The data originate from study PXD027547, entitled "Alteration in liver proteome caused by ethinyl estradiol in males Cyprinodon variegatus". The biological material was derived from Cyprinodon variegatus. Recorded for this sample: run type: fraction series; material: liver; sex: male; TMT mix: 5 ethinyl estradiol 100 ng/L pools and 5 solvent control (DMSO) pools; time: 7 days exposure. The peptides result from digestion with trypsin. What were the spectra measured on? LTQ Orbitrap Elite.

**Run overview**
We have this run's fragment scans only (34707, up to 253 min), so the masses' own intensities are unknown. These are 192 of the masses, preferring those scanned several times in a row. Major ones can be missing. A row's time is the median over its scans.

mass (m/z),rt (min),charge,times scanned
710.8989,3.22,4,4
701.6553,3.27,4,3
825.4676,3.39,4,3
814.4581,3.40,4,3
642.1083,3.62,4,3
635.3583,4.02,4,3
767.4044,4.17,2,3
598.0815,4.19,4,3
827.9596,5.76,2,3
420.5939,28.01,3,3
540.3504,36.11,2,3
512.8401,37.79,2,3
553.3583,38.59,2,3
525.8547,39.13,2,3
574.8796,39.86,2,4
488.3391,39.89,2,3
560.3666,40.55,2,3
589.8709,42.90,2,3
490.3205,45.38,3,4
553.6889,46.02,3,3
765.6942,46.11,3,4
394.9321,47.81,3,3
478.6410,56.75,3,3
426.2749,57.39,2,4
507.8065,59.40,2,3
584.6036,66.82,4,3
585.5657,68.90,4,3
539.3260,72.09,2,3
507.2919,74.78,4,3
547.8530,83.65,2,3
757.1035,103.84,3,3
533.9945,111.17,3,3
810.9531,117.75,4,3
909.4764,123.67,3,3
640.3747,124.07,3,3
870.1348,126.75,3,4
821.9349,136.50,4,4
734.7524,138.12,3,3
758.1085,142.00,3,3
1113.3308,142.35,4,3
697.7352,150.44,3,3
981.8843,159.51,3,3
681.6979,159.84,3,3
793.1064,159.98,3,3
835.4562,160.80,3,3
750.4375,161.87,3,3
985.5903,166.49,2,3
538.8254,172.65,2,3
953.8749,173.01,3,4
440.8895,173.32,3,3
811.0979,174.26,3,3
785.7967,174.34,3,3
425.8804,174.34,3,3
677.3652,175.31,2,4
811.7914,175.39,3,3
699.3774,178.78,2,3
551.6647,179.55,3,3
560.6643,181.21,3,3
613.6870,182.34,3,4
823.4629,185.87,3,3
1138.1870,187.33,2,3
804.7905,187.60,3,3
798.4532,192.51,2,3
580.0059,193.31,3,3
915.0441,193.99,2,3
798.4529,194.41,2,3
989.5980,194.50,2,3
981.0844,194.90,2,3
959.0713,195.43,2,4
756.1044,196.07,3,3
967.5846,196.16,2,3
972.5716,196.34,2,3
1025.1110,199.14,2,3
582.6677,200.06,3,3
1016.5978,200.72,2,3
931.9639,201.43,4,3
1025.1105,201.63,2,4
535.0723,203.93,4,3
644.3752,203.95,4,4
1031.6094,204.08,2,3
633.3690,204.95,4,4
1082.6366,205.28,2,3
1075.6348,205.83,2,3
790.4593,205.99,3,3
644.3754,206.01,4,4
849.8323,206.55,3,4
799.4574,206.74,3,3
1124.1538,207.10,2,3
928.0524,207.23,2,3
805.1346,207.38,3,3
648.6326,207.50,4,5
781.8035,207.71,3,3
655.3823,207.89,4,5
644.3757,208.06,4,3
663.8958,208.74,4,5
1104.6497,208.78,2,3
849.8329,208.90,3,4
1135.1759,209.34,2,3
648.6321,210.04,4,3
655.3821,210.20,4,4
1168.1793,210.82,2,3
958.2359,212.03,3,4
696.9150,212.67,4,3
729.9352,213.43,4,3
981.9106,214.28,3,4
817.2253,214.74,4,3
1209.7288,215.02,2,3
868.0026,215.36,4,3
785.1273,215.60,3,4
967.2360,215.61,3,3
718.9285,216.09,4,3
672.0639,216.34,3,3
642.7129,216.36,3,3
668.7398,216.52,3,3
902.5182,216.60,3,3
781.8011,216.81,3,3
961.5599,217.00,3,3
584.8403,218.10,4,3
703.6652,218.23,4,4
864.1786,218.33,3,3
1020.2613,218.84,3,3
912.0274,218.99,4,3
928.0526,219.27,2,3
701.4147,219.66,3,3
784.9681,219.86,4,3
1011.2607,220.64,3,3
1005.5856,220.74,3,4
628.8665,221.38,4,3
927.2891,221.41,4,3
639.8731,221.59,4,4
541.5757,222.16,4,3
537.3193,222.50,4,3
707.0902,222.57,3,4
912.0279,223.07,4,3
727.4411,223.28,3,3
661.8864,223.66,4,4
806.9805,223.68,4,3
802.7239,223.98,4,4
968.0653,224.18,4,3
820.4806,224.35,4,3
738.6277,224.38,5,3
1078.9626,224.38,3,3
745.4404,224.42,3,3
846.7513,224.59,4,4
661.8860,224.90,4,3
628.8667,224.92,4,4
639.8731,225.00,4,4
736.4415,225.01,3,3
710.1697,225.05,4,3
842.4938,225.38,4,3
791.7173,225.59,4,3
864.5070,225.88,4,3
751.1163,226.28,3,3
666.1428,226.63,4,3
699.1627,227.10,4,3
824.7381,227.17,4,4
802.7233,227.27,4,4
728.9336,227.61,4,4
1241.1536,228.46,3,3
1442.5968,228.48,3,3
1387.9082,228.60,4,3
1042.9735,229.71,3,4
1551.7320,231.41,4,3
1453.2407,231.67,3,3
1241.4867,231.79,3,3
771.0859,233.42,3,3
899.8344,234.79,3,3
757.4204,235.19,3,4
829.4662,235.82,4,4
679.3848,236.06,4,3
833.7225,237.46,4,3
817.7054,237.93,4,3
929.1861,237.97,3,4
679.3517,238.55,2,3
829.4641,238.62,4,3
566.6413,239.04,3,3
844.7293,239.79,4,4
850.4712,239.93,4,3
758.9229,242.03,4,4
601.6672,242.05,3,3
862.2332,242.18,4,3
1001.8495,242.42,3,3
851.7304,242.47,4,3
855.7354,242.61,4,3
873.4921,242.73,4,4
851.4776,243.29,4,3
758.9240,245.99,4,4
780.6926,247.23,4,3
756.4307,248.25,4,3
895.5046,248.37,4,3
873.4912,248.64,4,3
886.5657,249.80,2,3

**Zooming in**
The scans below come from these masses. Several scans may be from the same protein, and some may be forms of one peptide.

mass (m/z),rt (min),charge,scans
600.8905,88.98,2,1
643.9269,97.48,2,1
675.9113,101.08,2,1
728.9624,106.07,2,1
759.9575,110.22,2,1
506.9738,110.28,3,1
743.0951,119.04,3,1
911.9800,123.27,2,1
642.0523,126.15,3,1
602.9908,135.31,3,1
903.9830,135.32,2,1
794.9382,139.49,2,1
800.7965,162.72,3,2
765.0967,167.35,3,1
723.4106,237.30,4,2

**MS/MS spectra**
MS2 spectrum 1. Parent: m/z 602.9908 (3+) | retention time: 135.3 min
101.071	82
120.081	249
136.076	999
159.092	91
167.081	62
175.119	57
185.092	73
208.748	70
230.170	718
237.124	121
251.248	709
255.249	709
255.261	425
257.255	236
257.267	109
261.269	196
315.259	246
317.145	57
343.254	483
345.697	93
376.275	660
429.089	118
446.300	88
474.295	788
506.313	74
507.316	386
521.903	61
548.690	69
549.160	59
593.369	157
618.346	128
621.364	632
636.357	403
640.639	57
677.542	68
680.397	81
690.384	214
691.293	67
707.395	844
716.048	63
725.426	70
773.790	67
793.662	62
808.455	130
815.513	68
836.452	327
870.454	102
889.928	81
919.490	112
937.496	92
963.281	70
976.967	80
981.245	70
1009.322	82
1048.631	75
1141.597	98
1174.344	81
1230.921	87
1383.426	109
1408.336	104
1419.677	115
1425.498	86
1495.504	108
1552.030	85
Suggested sequence: [TMT6plex]-LMFSQTYAEMK[TMT6plex]
Conf.: confident, 99%
Protein: Cytochrome c oxidase subunit 4 (A0A3Q2GGP2)
Peak labels: 376.28: y1, 507.32: y2, 636.36: y3, 707.40: y4, 870.45: y5, 343.25: b1, 474.30: b2, 621.36: b3, 836.45: b5, 937.50: b6, 618.35: y3-18, 690.38: b4-18, 919.49: b6-18, 315.26: a1, 446.30: a2, 593.37: a3, 808.46: a5, 317.15: int SQT, 101.07: Q immonium, 120.08: F immonium, 136.08: Y immonium, 230.17: intact tag

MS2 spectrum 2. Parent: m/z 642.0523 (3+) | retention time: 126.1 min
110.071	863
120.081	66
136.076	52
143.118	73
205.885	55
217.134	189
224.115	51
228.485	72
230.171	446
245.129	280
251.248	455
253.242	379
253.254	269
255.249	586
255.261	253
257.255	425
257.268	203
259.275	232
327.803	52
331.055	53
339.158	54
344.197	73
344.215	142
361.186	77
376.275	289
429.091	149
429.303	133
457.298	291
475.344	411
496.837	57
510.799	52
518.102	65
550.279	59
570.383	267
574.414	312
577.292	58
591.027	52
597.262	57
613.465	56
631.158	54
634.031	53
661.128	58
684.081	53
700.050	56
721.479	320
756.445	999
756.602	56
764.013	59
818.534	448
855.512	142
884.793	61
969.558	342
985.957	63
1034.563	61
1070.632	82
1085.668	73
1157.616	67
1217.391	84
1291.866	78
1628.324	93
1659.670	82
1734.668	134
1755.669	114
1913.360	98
Suggested sequence: [TMT6plex]-NILADVNHPFVVK[TMT6plex]
Conf.: confident, 99%
Protein: Ribosomal protein S6 kinase (A0A3Q2E7Z7)
Peak labels: 376.28: y1, 475.34: y2, 574.41: y3, 721.48: y4, 818.53: y5, 344.22: b1, 457.30: b2, 570.38: b3, 756.45: b5, 855.51: b6, 969.56: b7, 429.30: a2, 217.13: int PF-28, 245.13: int PF, 344.20: int PFV, 110.07: H immonium, 120.08: F immonium, 230.17: intact tag

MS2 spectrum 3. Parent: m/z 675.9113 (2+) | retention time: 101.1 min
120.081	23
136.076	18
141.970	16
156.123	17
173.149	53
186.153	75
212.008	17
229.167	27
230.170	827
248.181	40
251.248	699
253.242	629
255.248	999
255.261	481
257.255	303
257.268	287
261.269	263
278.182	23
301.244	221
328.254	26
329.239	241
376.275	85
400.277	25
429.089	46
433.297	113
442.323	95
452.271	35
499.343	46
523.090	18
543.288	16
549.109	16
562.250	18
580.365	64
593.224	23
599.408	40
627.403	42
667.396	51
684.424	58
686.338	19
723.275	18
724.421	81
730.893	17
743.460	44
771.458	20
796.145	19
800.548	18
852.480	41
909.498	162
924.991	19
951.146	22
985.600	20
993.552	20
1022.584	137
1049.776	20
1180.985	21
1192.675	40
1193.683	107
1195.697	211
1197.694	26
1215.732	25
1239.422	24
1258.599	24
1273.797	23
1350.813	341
Suggested sequence: [TMT6plex]-VLGQGSFGK[TMT6plex]
Conf.: confident, 99%
Protein: Ribosomal protein S6 kinase (A0A3Q2E7Z7)
Peak labels: 376.28: y1, 433.30: y2, 580.37: y3, 667.40: y4, 724.42: y5, 852.48: y6, 909.50: y7, 1022.58: y8, 329.24: b1, 442.32: b2, 499.34: b3, 627.40: b4, 684.42: b5, 771.46: b6, 301.24: a1, 599.41: a4, 743.46: a6, 1350.81: precursor, 120.08: F immonium, 230.17: intact tag

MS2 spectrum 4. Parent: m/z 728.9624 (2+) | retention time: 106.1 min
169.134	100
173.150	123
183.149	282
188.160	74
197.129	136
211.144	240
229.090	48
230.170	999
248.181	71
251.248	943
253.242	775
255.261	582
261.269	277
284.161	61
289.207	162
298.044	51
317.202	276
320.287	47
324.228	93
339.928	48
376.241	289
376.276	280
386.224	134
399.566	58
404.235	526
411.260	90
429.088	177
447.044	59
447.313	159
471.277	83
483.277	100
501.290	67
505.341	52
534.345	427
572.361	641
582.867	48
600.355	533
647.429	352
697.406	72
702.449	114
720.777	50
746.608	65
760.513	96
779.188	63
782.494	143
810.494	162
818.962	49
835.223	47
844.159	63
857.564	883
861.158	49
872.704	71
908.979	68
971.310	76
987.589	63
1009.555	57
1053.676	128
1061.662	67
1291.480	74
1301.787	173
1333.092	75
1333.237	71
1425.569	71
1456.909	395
Suggested sequence: [TMT6plex]-SSPVPIISAK[TMT6plex]
Conf.: confident, 99%
Protein: acetyl-CoA carboxylase (A0A3Q2C9J6)
Peak labels: 376.28: y1, 447.31: y2, 534.35: y3, 647.43: y4, 760.51: y5, 857.56: y6, 317.20: b1, 404.24: b2, 501.29: b3, 600.36: b4, 697.41: b5, 810.49: b6, 386.22: b2-18, 483.28: b3-18, 289.21: a1, 376.24: a2, 572.36: a4, 782.49: a6, 1456.91: precursor, 284.16: int SPV, 324.23: int PII, 411.26: int PIIS, 230.17: intact tag

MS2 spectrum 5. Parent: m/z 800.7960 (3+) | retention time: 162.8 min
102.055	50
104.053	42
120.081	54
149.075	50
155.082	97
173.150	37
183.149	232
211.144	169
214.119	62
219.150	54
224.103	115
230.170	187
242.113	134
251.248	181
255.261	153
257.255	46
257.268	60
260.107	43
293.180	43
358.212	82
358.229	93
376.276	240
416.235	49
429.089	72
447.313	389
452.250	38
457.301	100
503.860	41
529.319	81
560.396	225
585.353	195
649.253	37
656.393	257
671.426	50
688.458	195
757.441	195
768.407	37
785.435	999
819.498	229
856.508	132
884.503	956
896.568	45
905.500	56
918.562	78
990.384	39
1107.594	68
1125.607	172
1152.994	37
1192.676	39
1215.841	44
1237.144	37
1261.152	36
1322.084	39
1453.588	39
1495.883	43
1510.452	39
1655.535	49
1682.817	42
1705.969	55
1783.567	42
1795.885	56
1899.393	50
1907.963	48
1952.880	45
Suggested sequence: [TMT6plex]-QVQAEVPGSPIFVMQLAK[TMT6plex]
Conf.: confident, 99%
Protein: acetyl-CoA carboxylase (A0A3Q2C9J6)
Peak labels: 376.28: y1, 447.31: y2, 560.40: y3, 688.46: y4, 819.50: y5, 918.56: y6, 358.23: b1, 457.30: b2, 585.35: b3, 656.39: b4, 785.44: b5, 884.50: b6, 1125.61: b9, 671.43: y4-17, 768.41: b5-17, 1107.59: b9-18, 757.44: a5, 856.51: a6, 155.08: int PG, 183.15: int PI-28, 211.14: int PI, 224.10: int PGS-18, 242.11: int PGS, 260.11: int MQ, 358.21: int PIF, 452.25: int PGSPI, 102.06: E immonium, 104.05: M immonium, 120.08: F immonium, 230.17: intact tag

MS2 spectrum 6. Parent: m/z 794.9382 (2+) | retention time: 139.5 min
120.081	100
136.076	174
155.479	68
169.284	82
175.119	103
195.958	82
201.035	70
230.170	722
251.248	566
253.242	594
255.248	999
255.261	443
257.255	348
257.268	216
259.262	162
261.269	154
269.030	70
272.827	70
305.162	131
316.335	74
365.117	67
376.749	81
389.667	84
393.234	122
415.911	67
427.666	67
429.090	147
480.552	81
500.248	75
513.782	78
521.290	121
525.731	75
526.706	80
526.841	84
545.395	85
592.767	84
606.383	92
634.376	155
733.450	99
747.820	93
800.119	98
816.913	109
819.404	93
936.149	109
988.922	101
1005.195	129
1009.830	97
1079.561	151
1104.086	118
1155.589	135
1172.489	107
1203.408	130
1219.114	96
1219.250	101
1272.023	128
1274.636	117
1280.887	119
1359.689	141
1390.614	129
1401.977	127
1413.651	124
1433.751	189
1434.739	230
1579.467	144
Suggested sequence: [TMT6plex]-YQLVNSYGLFR
Conf.: probable, 90%
Protein: Lipase maturation factor (A0A3Q2CE99)
Peak labels: 175.12: y1, 393.23: b1, 521.29: b2, 634.38: b3, 733.45: b4, 305.16: y2-17, 606.38: a3, 120.08: F immonium, 136.08: Y immonium, 230.17: intact tag

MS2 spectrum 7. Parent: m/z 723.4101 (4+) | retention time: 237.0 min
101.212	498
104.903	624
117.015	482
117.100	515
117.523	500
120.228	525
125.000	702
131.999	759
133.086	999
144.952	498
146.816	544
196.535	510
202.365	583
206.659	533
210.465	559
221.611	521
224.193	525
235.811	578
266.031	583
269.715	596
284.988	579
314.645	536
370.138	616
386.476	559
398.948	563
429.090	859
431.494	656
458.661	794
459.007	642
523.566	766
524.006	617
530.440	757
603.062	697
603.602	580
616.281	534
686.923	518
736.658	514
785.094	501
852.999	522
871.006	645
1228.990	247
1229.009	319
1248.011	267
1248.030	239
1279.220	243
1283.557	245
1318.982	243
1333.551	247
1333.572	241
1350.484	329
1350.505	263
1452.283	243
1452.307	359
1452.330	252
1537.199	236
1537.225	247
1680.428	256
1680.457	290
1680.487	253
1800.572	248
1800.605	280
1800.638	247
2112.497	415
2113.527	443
Suggested sequence: unknown

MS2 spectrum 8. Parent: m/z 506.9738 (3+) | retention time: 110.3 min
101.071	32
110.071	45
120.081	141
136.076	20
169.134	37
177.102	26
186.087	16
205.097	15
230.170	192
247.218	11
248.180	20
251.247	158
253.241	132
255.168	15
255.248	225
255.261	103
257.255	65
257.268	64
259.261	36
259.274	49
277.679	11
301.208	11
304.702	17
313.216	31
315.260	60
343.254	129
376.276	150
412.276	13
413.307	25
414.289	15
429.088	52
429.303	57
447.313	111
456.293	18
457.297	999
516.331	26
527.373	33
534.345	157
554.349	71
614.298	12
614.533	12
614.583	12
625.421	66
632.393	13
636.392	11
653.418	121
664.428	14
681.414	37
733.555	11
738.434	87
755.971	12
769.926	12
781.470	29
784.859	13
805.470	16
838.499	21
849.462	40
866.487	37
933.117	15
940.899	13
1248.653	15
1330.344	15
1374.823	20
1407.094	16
Suggested sequence: [TMT6plex]-INPVQGFSAK[TMT6plex]
Conf.: confident, 99%
Protein: Cytochrome c oxidase subunit 4 (A0A3Q2GGP2)
Peak labels: 376.28: y1, 447.31: y2, 534.35: y3, 681.41: y4, 738.43: y5, 866.49: y6, 343.25: b1, 457.30: b2, 554.35: b3, 653.42: b4, 781.47: b5, 838.50: b6, 516.33: y3-18, 849.46: y6-17, 636.39: b4-17, 315.26: a1, 429.30: a2, 625.42: a4, 177.10: int GF-28, 186.09: int QG, 205.10: int GF, 101.07: Q immonium, 120.08: F immonium, 230.17: intact tag

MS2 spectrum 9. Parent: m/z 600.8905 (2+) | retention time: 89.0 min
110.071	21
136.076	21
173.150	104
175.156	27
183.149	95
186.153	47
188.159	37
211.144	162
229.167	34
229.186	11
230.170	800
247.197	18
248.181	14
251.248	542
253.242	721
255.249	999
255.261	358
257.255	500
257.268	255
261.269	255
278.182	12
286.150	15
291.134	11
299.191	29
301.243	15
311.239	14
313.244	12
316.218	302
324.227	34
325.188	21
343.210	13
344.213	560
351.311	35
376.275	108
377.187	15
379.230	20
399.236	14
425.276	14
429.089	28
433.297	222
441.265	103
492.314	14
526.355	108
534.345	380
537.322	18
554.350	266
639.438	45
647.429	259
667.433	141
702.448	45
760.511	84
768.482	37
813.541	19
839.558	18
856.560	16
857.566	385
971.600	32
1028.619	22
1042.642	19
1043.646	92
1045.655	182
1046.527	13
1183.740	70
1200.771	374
Suggested sequence: [TMT6plex]-NPLITGK[TMT6plex]
Conf.: confident, 99%
Protein: Small nuclear ribonucleoprotein Sm D2 (A0A3Q2CS52)
Peak labels: 376.28: y1, 433.30: y2, 534.35: y3, 647.43: y4, 760.51: y5, 857.57: y6, 344.21: b1, 441.27: b2, 554.35: b3, 667.43: b4, 768.48: b5, 839.56: y6-18, 537.32: b3-17, 316.22: a1, 526.36: a3, 639.44: a4, 1200.77: precursor, 324.23: int PLI, 425.28: int PLIT, 230.17: intact tag

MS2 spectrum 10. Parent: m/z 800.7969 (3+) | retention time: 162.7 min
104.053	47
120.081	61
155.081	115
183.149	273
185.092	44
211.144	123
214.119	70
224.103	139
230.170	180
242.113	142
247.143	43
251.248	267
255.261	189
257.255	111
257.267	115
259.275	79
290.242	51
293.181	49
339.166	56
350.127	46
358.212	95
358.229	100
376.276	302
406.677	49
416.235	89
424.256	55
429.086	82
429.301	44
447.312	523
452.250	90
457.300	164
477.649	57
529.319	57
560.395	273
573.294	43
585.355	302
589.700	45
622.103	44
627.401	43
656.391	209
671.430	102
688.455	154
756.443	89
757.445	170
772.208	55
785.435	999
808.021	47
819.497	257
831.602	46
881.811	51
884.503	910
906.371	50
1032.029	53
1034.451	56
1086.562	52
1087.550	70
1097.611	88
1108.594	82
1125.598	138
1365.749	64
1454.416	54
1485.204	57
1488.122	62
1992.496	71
Same precursor as scan 5 and at about the same time. The peaks in common include scan 5's b5, b6, b9, y1, y2, y3, y4 and y5.
Suggested sequence: [TMT6plex]-QVQAEVPGSPIFVMQLAK[TMT6plex]
Conf.: confident, 99%
Protein: acetyl-CoA carboxylase (A0A3Q2C9J6)
Peak labels: 376.28: y1, 447.31: y2, 560.40: y3, 688.46: y4, 819.50: y5, 358.23: b1, 457.30: b2, 585.36: b3, 656.39: b4, 785.44: b5, 884.50: b6, 1125.60: b9, 671.43: y4-17, 429.30: a2, 757.45: a5, 1097.61: a9, 155.08: int PG, 183.15: int PI-28, 185.09: int SP, 211.14: int PI, 224.10: int PGS-18, 242.11: int PGS, 247.14: int FV, 339.17: int PGSP, 358.21: int PIF, 452.25: int PGSPI, 104.05: M immonium, 120.08: F immonium, 230.17: intact tag

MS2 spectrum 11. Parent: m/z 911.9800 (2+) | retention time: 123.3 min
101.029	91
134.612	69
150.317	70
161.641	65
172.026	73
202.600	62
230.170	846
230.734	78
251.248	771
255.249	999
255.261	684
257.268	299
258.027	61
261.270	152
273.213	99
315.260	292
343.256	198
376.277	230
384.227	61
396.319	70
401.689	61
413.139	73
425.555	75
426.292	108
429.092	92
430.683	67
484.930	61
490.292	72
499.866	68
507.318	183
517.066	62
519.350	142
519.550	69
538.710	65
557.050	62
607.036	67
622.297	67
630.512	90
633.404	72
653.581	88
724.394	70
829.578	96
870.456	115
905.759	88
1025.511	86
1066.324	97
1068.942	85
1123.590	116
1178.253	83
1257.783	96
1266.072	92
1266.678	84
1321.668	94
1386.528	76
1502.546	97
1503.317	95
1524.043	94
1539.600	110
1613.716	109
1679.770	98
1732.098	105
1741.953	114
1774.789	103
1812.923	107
Against scan 1, the neutral mass is about 15.99 Da heavier. Recurring here: scan 1's b1, y1, y2 and y5. Moved by the same mass: that scan's b2 to 490.29.
Suggested sequence: [TMT6plex]-LM[Oxidation]FSQTYAEMK[TMT6plex]
Conf.: probable, 90%
Protein: Cytochrome c oxidase subunit 4 (A0A3Q2GGP2)
Peak labels: 376.28: y1, 507.32: y2, 870.46: y5, 343.26: b1, 490.29: b2, 724.39: b4, 426.29: b2-64, 315.26: a1, 230.17: intact tag

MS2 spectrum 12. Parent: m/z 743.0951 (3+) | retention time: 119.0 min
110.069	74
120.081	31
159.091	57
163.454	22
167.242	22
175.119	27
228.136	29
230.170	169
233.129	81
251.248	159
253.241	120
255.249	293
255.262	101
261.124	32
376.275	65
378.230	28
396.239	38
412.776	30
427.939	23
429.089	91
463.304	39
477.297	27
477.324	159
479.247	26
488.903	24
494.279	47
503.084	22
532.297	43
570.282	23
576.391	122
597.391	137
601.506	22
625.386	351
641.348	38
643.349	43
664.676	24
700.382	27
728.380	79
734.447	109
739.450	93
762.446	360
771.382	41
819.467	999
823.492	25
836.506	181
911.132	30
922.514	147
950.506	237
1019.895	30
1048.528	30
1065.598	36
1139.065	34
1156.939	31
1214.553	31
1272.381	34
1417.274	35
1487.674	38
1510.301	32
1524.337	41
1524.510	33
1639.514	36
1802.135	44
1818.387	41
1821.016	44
Suggested sequence: [TMT6plex]-QGPLHGMLINTPYVTK[TMT6plex]
Conf.: confident, 99%
Protein: acetyl-CoA carboxylase (A0A3Q2C9J6)
Peak labels: 376.28: y1, 477.32: y2, 576.39: y3, 739.45: y4, 836.51: y5, 625.39: b4, 762.45: b5, 819.47: b6, 950.51: b7, 532.30: b8(2+), 597.39: a4, 734.45: a5, 922.51: a7, 228.14: int IN, 233.13: int PY-28, 261.12: int PY, 110.07: H immonium, 230.17: intact tag

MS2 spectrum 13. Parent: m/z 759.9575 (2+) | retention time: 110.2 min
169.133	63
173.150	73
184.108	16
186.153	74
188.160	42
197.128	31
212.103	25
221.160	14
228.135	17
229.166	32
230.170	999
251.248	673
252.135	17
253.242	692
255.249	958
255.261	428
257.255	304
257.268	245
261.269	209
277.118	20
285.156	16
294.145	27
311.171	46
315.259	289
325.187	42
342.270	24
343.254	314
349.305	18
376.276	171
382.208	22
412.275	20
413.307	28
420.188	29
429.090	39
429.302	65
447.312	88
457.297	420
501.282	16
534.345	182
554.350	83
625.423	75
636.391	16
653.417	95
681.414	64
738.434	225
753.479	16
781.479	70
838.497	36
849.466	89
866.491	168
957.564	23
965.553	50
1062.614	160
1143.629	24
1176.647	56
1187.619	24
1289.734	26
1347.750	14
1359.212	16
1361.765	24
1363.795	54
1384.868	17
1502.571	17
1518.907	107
The same neutral mass as scan 8, in a different charge state and at about the same time. Recurring here: scan 8's b5, b6, y1, y2, y3, y4, y5 and y6.
Suggested sequence: [TMT6plex]-INPVQGFSAK[TMT6plex]
Conf.: confident, 99%
Protein: Cytochrome c oxidase subunit 4 (A0A3Q2GGP2)
Peak labels: 376.28: y1, 447.31: y2, 534.35: y3, 681.41: y4, 738.43: y5, 866.49: y6, 965.55: y7, 1062.61: y8, 1176.65: y9, 343.25: b1, 457.30: b2, 554.35: b3, 653.42: b4, 781.48: b5, 838.50: b6, 1143.63: b9, 849.47: y6-17, 636.39: b4-17, 315.26: a1, 429.30: a2, 625.42: a4, 753.48: a5, 1518.91: precursor, 285.16: int VQG, 311.17: int NPV, 325.19: int PVQ, 382.21: int PVQG, 420.19: int QGFS, 230.17: intact tag

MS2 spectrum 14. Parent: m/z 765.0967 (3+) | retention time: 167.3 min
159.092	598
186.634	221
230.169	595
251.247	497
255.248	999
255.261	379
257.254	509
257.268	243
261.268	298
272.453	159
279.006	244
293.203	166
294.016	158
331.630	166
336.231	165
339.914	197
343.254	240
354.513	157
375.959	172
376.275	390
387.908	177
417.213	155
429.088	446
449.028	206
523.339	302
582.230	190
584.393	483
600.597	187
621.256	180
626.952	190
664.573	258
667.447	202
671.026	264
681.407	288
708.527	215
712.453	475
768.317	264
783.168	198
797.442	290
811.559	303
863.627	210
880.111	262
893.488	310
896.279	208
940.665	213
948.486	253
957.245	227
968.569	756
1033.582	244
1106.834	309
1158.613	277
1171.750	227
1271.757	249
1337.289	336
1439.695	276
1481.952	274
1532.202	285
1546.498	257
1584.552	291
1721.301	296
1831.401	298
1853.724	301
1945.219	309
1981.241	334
Suggested sequence: [TMT6plex]-LIQQAGQVWFPDSAFK[TMT6plex]
Conf.: confident, 99%
Protein: acetyl-CoA carboxylase (A0A3Q2C9J6)
Peak labels: 376.28: y1, 523.34: y2, 681.41: y4, 893.49: y6, 343.25: b1, 584.39: b3, 712.45: b4, 968.57: b7, 159.09: W immonium, 230.17: intact tag

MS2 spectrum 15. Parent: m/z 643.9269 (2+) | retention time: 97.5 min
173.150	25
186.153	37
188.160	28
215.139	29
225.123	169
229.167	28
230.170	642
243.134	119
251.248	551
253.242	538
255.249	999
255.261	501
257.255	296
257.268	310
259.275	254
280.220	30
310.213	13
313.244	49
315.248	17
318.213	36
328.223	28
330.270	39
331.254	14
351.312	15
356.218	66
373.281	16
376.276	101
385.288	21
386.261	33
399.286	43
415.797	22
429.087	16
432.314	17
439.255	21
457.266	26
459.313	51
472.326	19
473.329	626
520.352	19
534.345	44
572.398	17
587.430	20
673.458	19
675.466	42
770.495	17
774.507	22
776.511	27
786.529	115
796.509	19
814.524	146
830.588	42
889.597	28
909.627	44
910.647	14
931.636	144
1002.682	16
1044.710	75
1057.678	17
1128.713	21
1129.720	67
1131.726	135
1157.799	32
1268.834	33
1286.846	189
Suggested sequence: [Acetyl]-SLLTK[TMT6plex]PK[TMT6plex]
Conf.: confident, 99%
Protein: Small nuclear ribonucleoprotein Sm D2 (A0A3Q2CS52)
Peak labels: 376.28: y1, 473.33: y2, 830.59: y3, 931.64: y4, 1044.71: y5, 1157.80: y6, 243.13: b2, 356.22: b3, 457.27: b4, 814.52: b5, 225.12: b2-18, 439.26: b4-18, 796.51: b5-18, 215.14: a2, 328.22: a3, 786.53: a5, 1286.85: precursor, 572.40: int LTK[TMT6plex], 230.17: intact tag

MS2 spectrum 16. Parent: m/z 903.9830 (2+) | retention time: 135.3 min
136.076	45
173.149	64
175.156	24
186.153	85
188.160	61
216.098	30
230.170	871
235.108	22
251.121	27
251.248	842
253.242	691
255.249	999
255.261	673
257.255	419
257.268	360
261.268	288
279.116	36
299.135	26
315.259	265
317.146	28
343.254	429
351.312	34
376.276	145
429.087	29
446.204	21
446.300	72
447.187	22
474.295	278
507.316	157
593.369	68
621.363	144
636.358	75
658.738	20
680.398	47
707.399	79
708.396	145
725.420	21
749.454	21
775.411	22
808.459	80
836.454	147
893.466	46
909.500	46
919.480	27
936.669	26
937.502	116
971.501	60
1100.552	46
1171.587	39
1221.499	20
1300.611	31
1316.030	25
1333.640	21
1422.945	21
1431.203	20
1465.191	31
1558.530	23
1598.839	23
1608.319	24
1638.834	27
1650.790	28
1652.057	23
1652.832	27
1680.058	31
Same neutral mass as scan 1, at another charge and at about the same time. Recurring here: scan 1's b2, b3, b5, b6, y1, y2, y3 and y4.
Suggested sequence: [TMT6plex]-LMFSQTYAEMK[TMT6plex]
Conf.: confident, 99%
Protein: Cytochrome c oxidase subunit 4 (A0A3Q2GGP2)
Peak labels: 376.28: y1, 507.32: y2, 636.36: y3, 707.40: y4, 971.50: y6, 343.25: b1, 474.30: b2, 621.36: b3, 708.40: b4, 836.45: b5, 937.50: b6, 315.26: a1, 446.30: a2, 593.37: a3, 680.40: a4, 808.46: a5, 299.14: int SQT-18, 317.15: int SQT, 136.08: Y immonium, 230.17: intact tag

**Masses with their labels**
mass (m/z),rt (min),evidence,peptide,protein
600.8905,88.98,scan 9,[TMT6plex]-NPLITGK[TMT6plex],Small nuclear ribonucleoprotein Sm D2 (A0A3Q2CS52)
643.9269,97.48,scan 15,[Acetyl]-SLLTK[TMT6plex]PK[TMT6plex],Small nuclear ribonucleoprotein Sm D2 (A0A3Q2CS52)
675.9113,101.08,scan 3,[TMT6plex]-VLGQGSFGK[TMT6plex],Ribosomal protein S6 kinase (A0A3Q2E7Z7)
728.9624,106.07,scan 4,[TMT6plex]-SSPVPIISAK[TMT6plex],acetyl-CoA carboxylase (A0A3Q2C9J6)
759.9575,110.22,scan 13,[TMT6plex]-INPVQGFSAK[TMT6plex],Cytochrome c oxidase subunit 4 (A0A3Q2GGP2)
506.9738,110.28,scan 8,[TMT6plex]-INPVQGFSAK[TMT6plex],Cytochrome c oxidase subunit 4 (A0A3Q2GGP2)
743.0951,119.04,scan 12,[TMT6plex]-QGPLHGMLINTPYVTK[TMT6plex],acetyl-CoA carboxylase (A0A3Q2C9J6)
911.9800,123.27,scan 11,[TMT6plex]-LM[Oxidation]FSQTYAEMK[TMT6plex],Cytochrome c oxidase subunit 4 (A0A3Q2GGP2)
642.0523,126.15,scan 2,[TMT6plex]-NILADVNHPFVVK[TMT6plex],Ribosomal protein S6 kinase (A0A3Q2E7Z7)
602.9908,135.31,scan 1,[TMT6plex]-LMFSQTYAEMK[TMT6plex],Cytochrome c oxidase subunit 4 (A0A3Q2GGP2)
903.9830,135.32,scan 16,[TMT6plex]-LMFSQTYAEMK[TMT6plex],Cytochrome c oxidase subunit 4 (A0A3Q2GGP2)
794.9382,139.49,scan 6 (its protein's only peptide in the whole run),[TMT6plex]-YQLVNSYGLFR,Lipase maturation factor (A0A3Q2CE99) (rests on one peptide)
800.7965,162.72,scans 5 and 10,[TMT6plex]-QVQAEVPGSPIFVMQLAK[TMT6plex],acetyl-CoA carboxylase (A0A3Q2C9J6)
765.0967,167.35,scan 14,[TMT6plex]-LIQQAGQVWFPDSAFK[TMT6plex],acetyl-CoA carboxylase (A0A3Q2C9J6)
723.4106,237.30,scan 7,not assigned,-

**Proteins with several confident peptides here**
- Scans 1, 8, 11, 13 and 16: 2 peptides of Cytochrome c oxidase subunit 4 (A0A3Q2GGP2). These scans cover residues 94-104 and 160-169 of its 178 residues.
- Scans 2 and 3: 2 peptides of Ribosomal protein S6 kinase (A0A3Q2E7Z7). These scans cover residues 111-119 and 158-170 of its 779 residues.
- Scans 4, 5, 10, 12 and 14: 4 peptides of acetyl-CoA carboxylase (A0A3Q2C9J6). These scans cover residues 337-354, 1556-1571, 1898-1907 and 2001-2016 of its 2338 residues.
- Scans 9 and 15: 2 peptides of Small nuclear ribonucleoprotein Sm D2 (A0A3Q2CS52). These scans cover residues 5-11 and 115-121 of its 121 residues.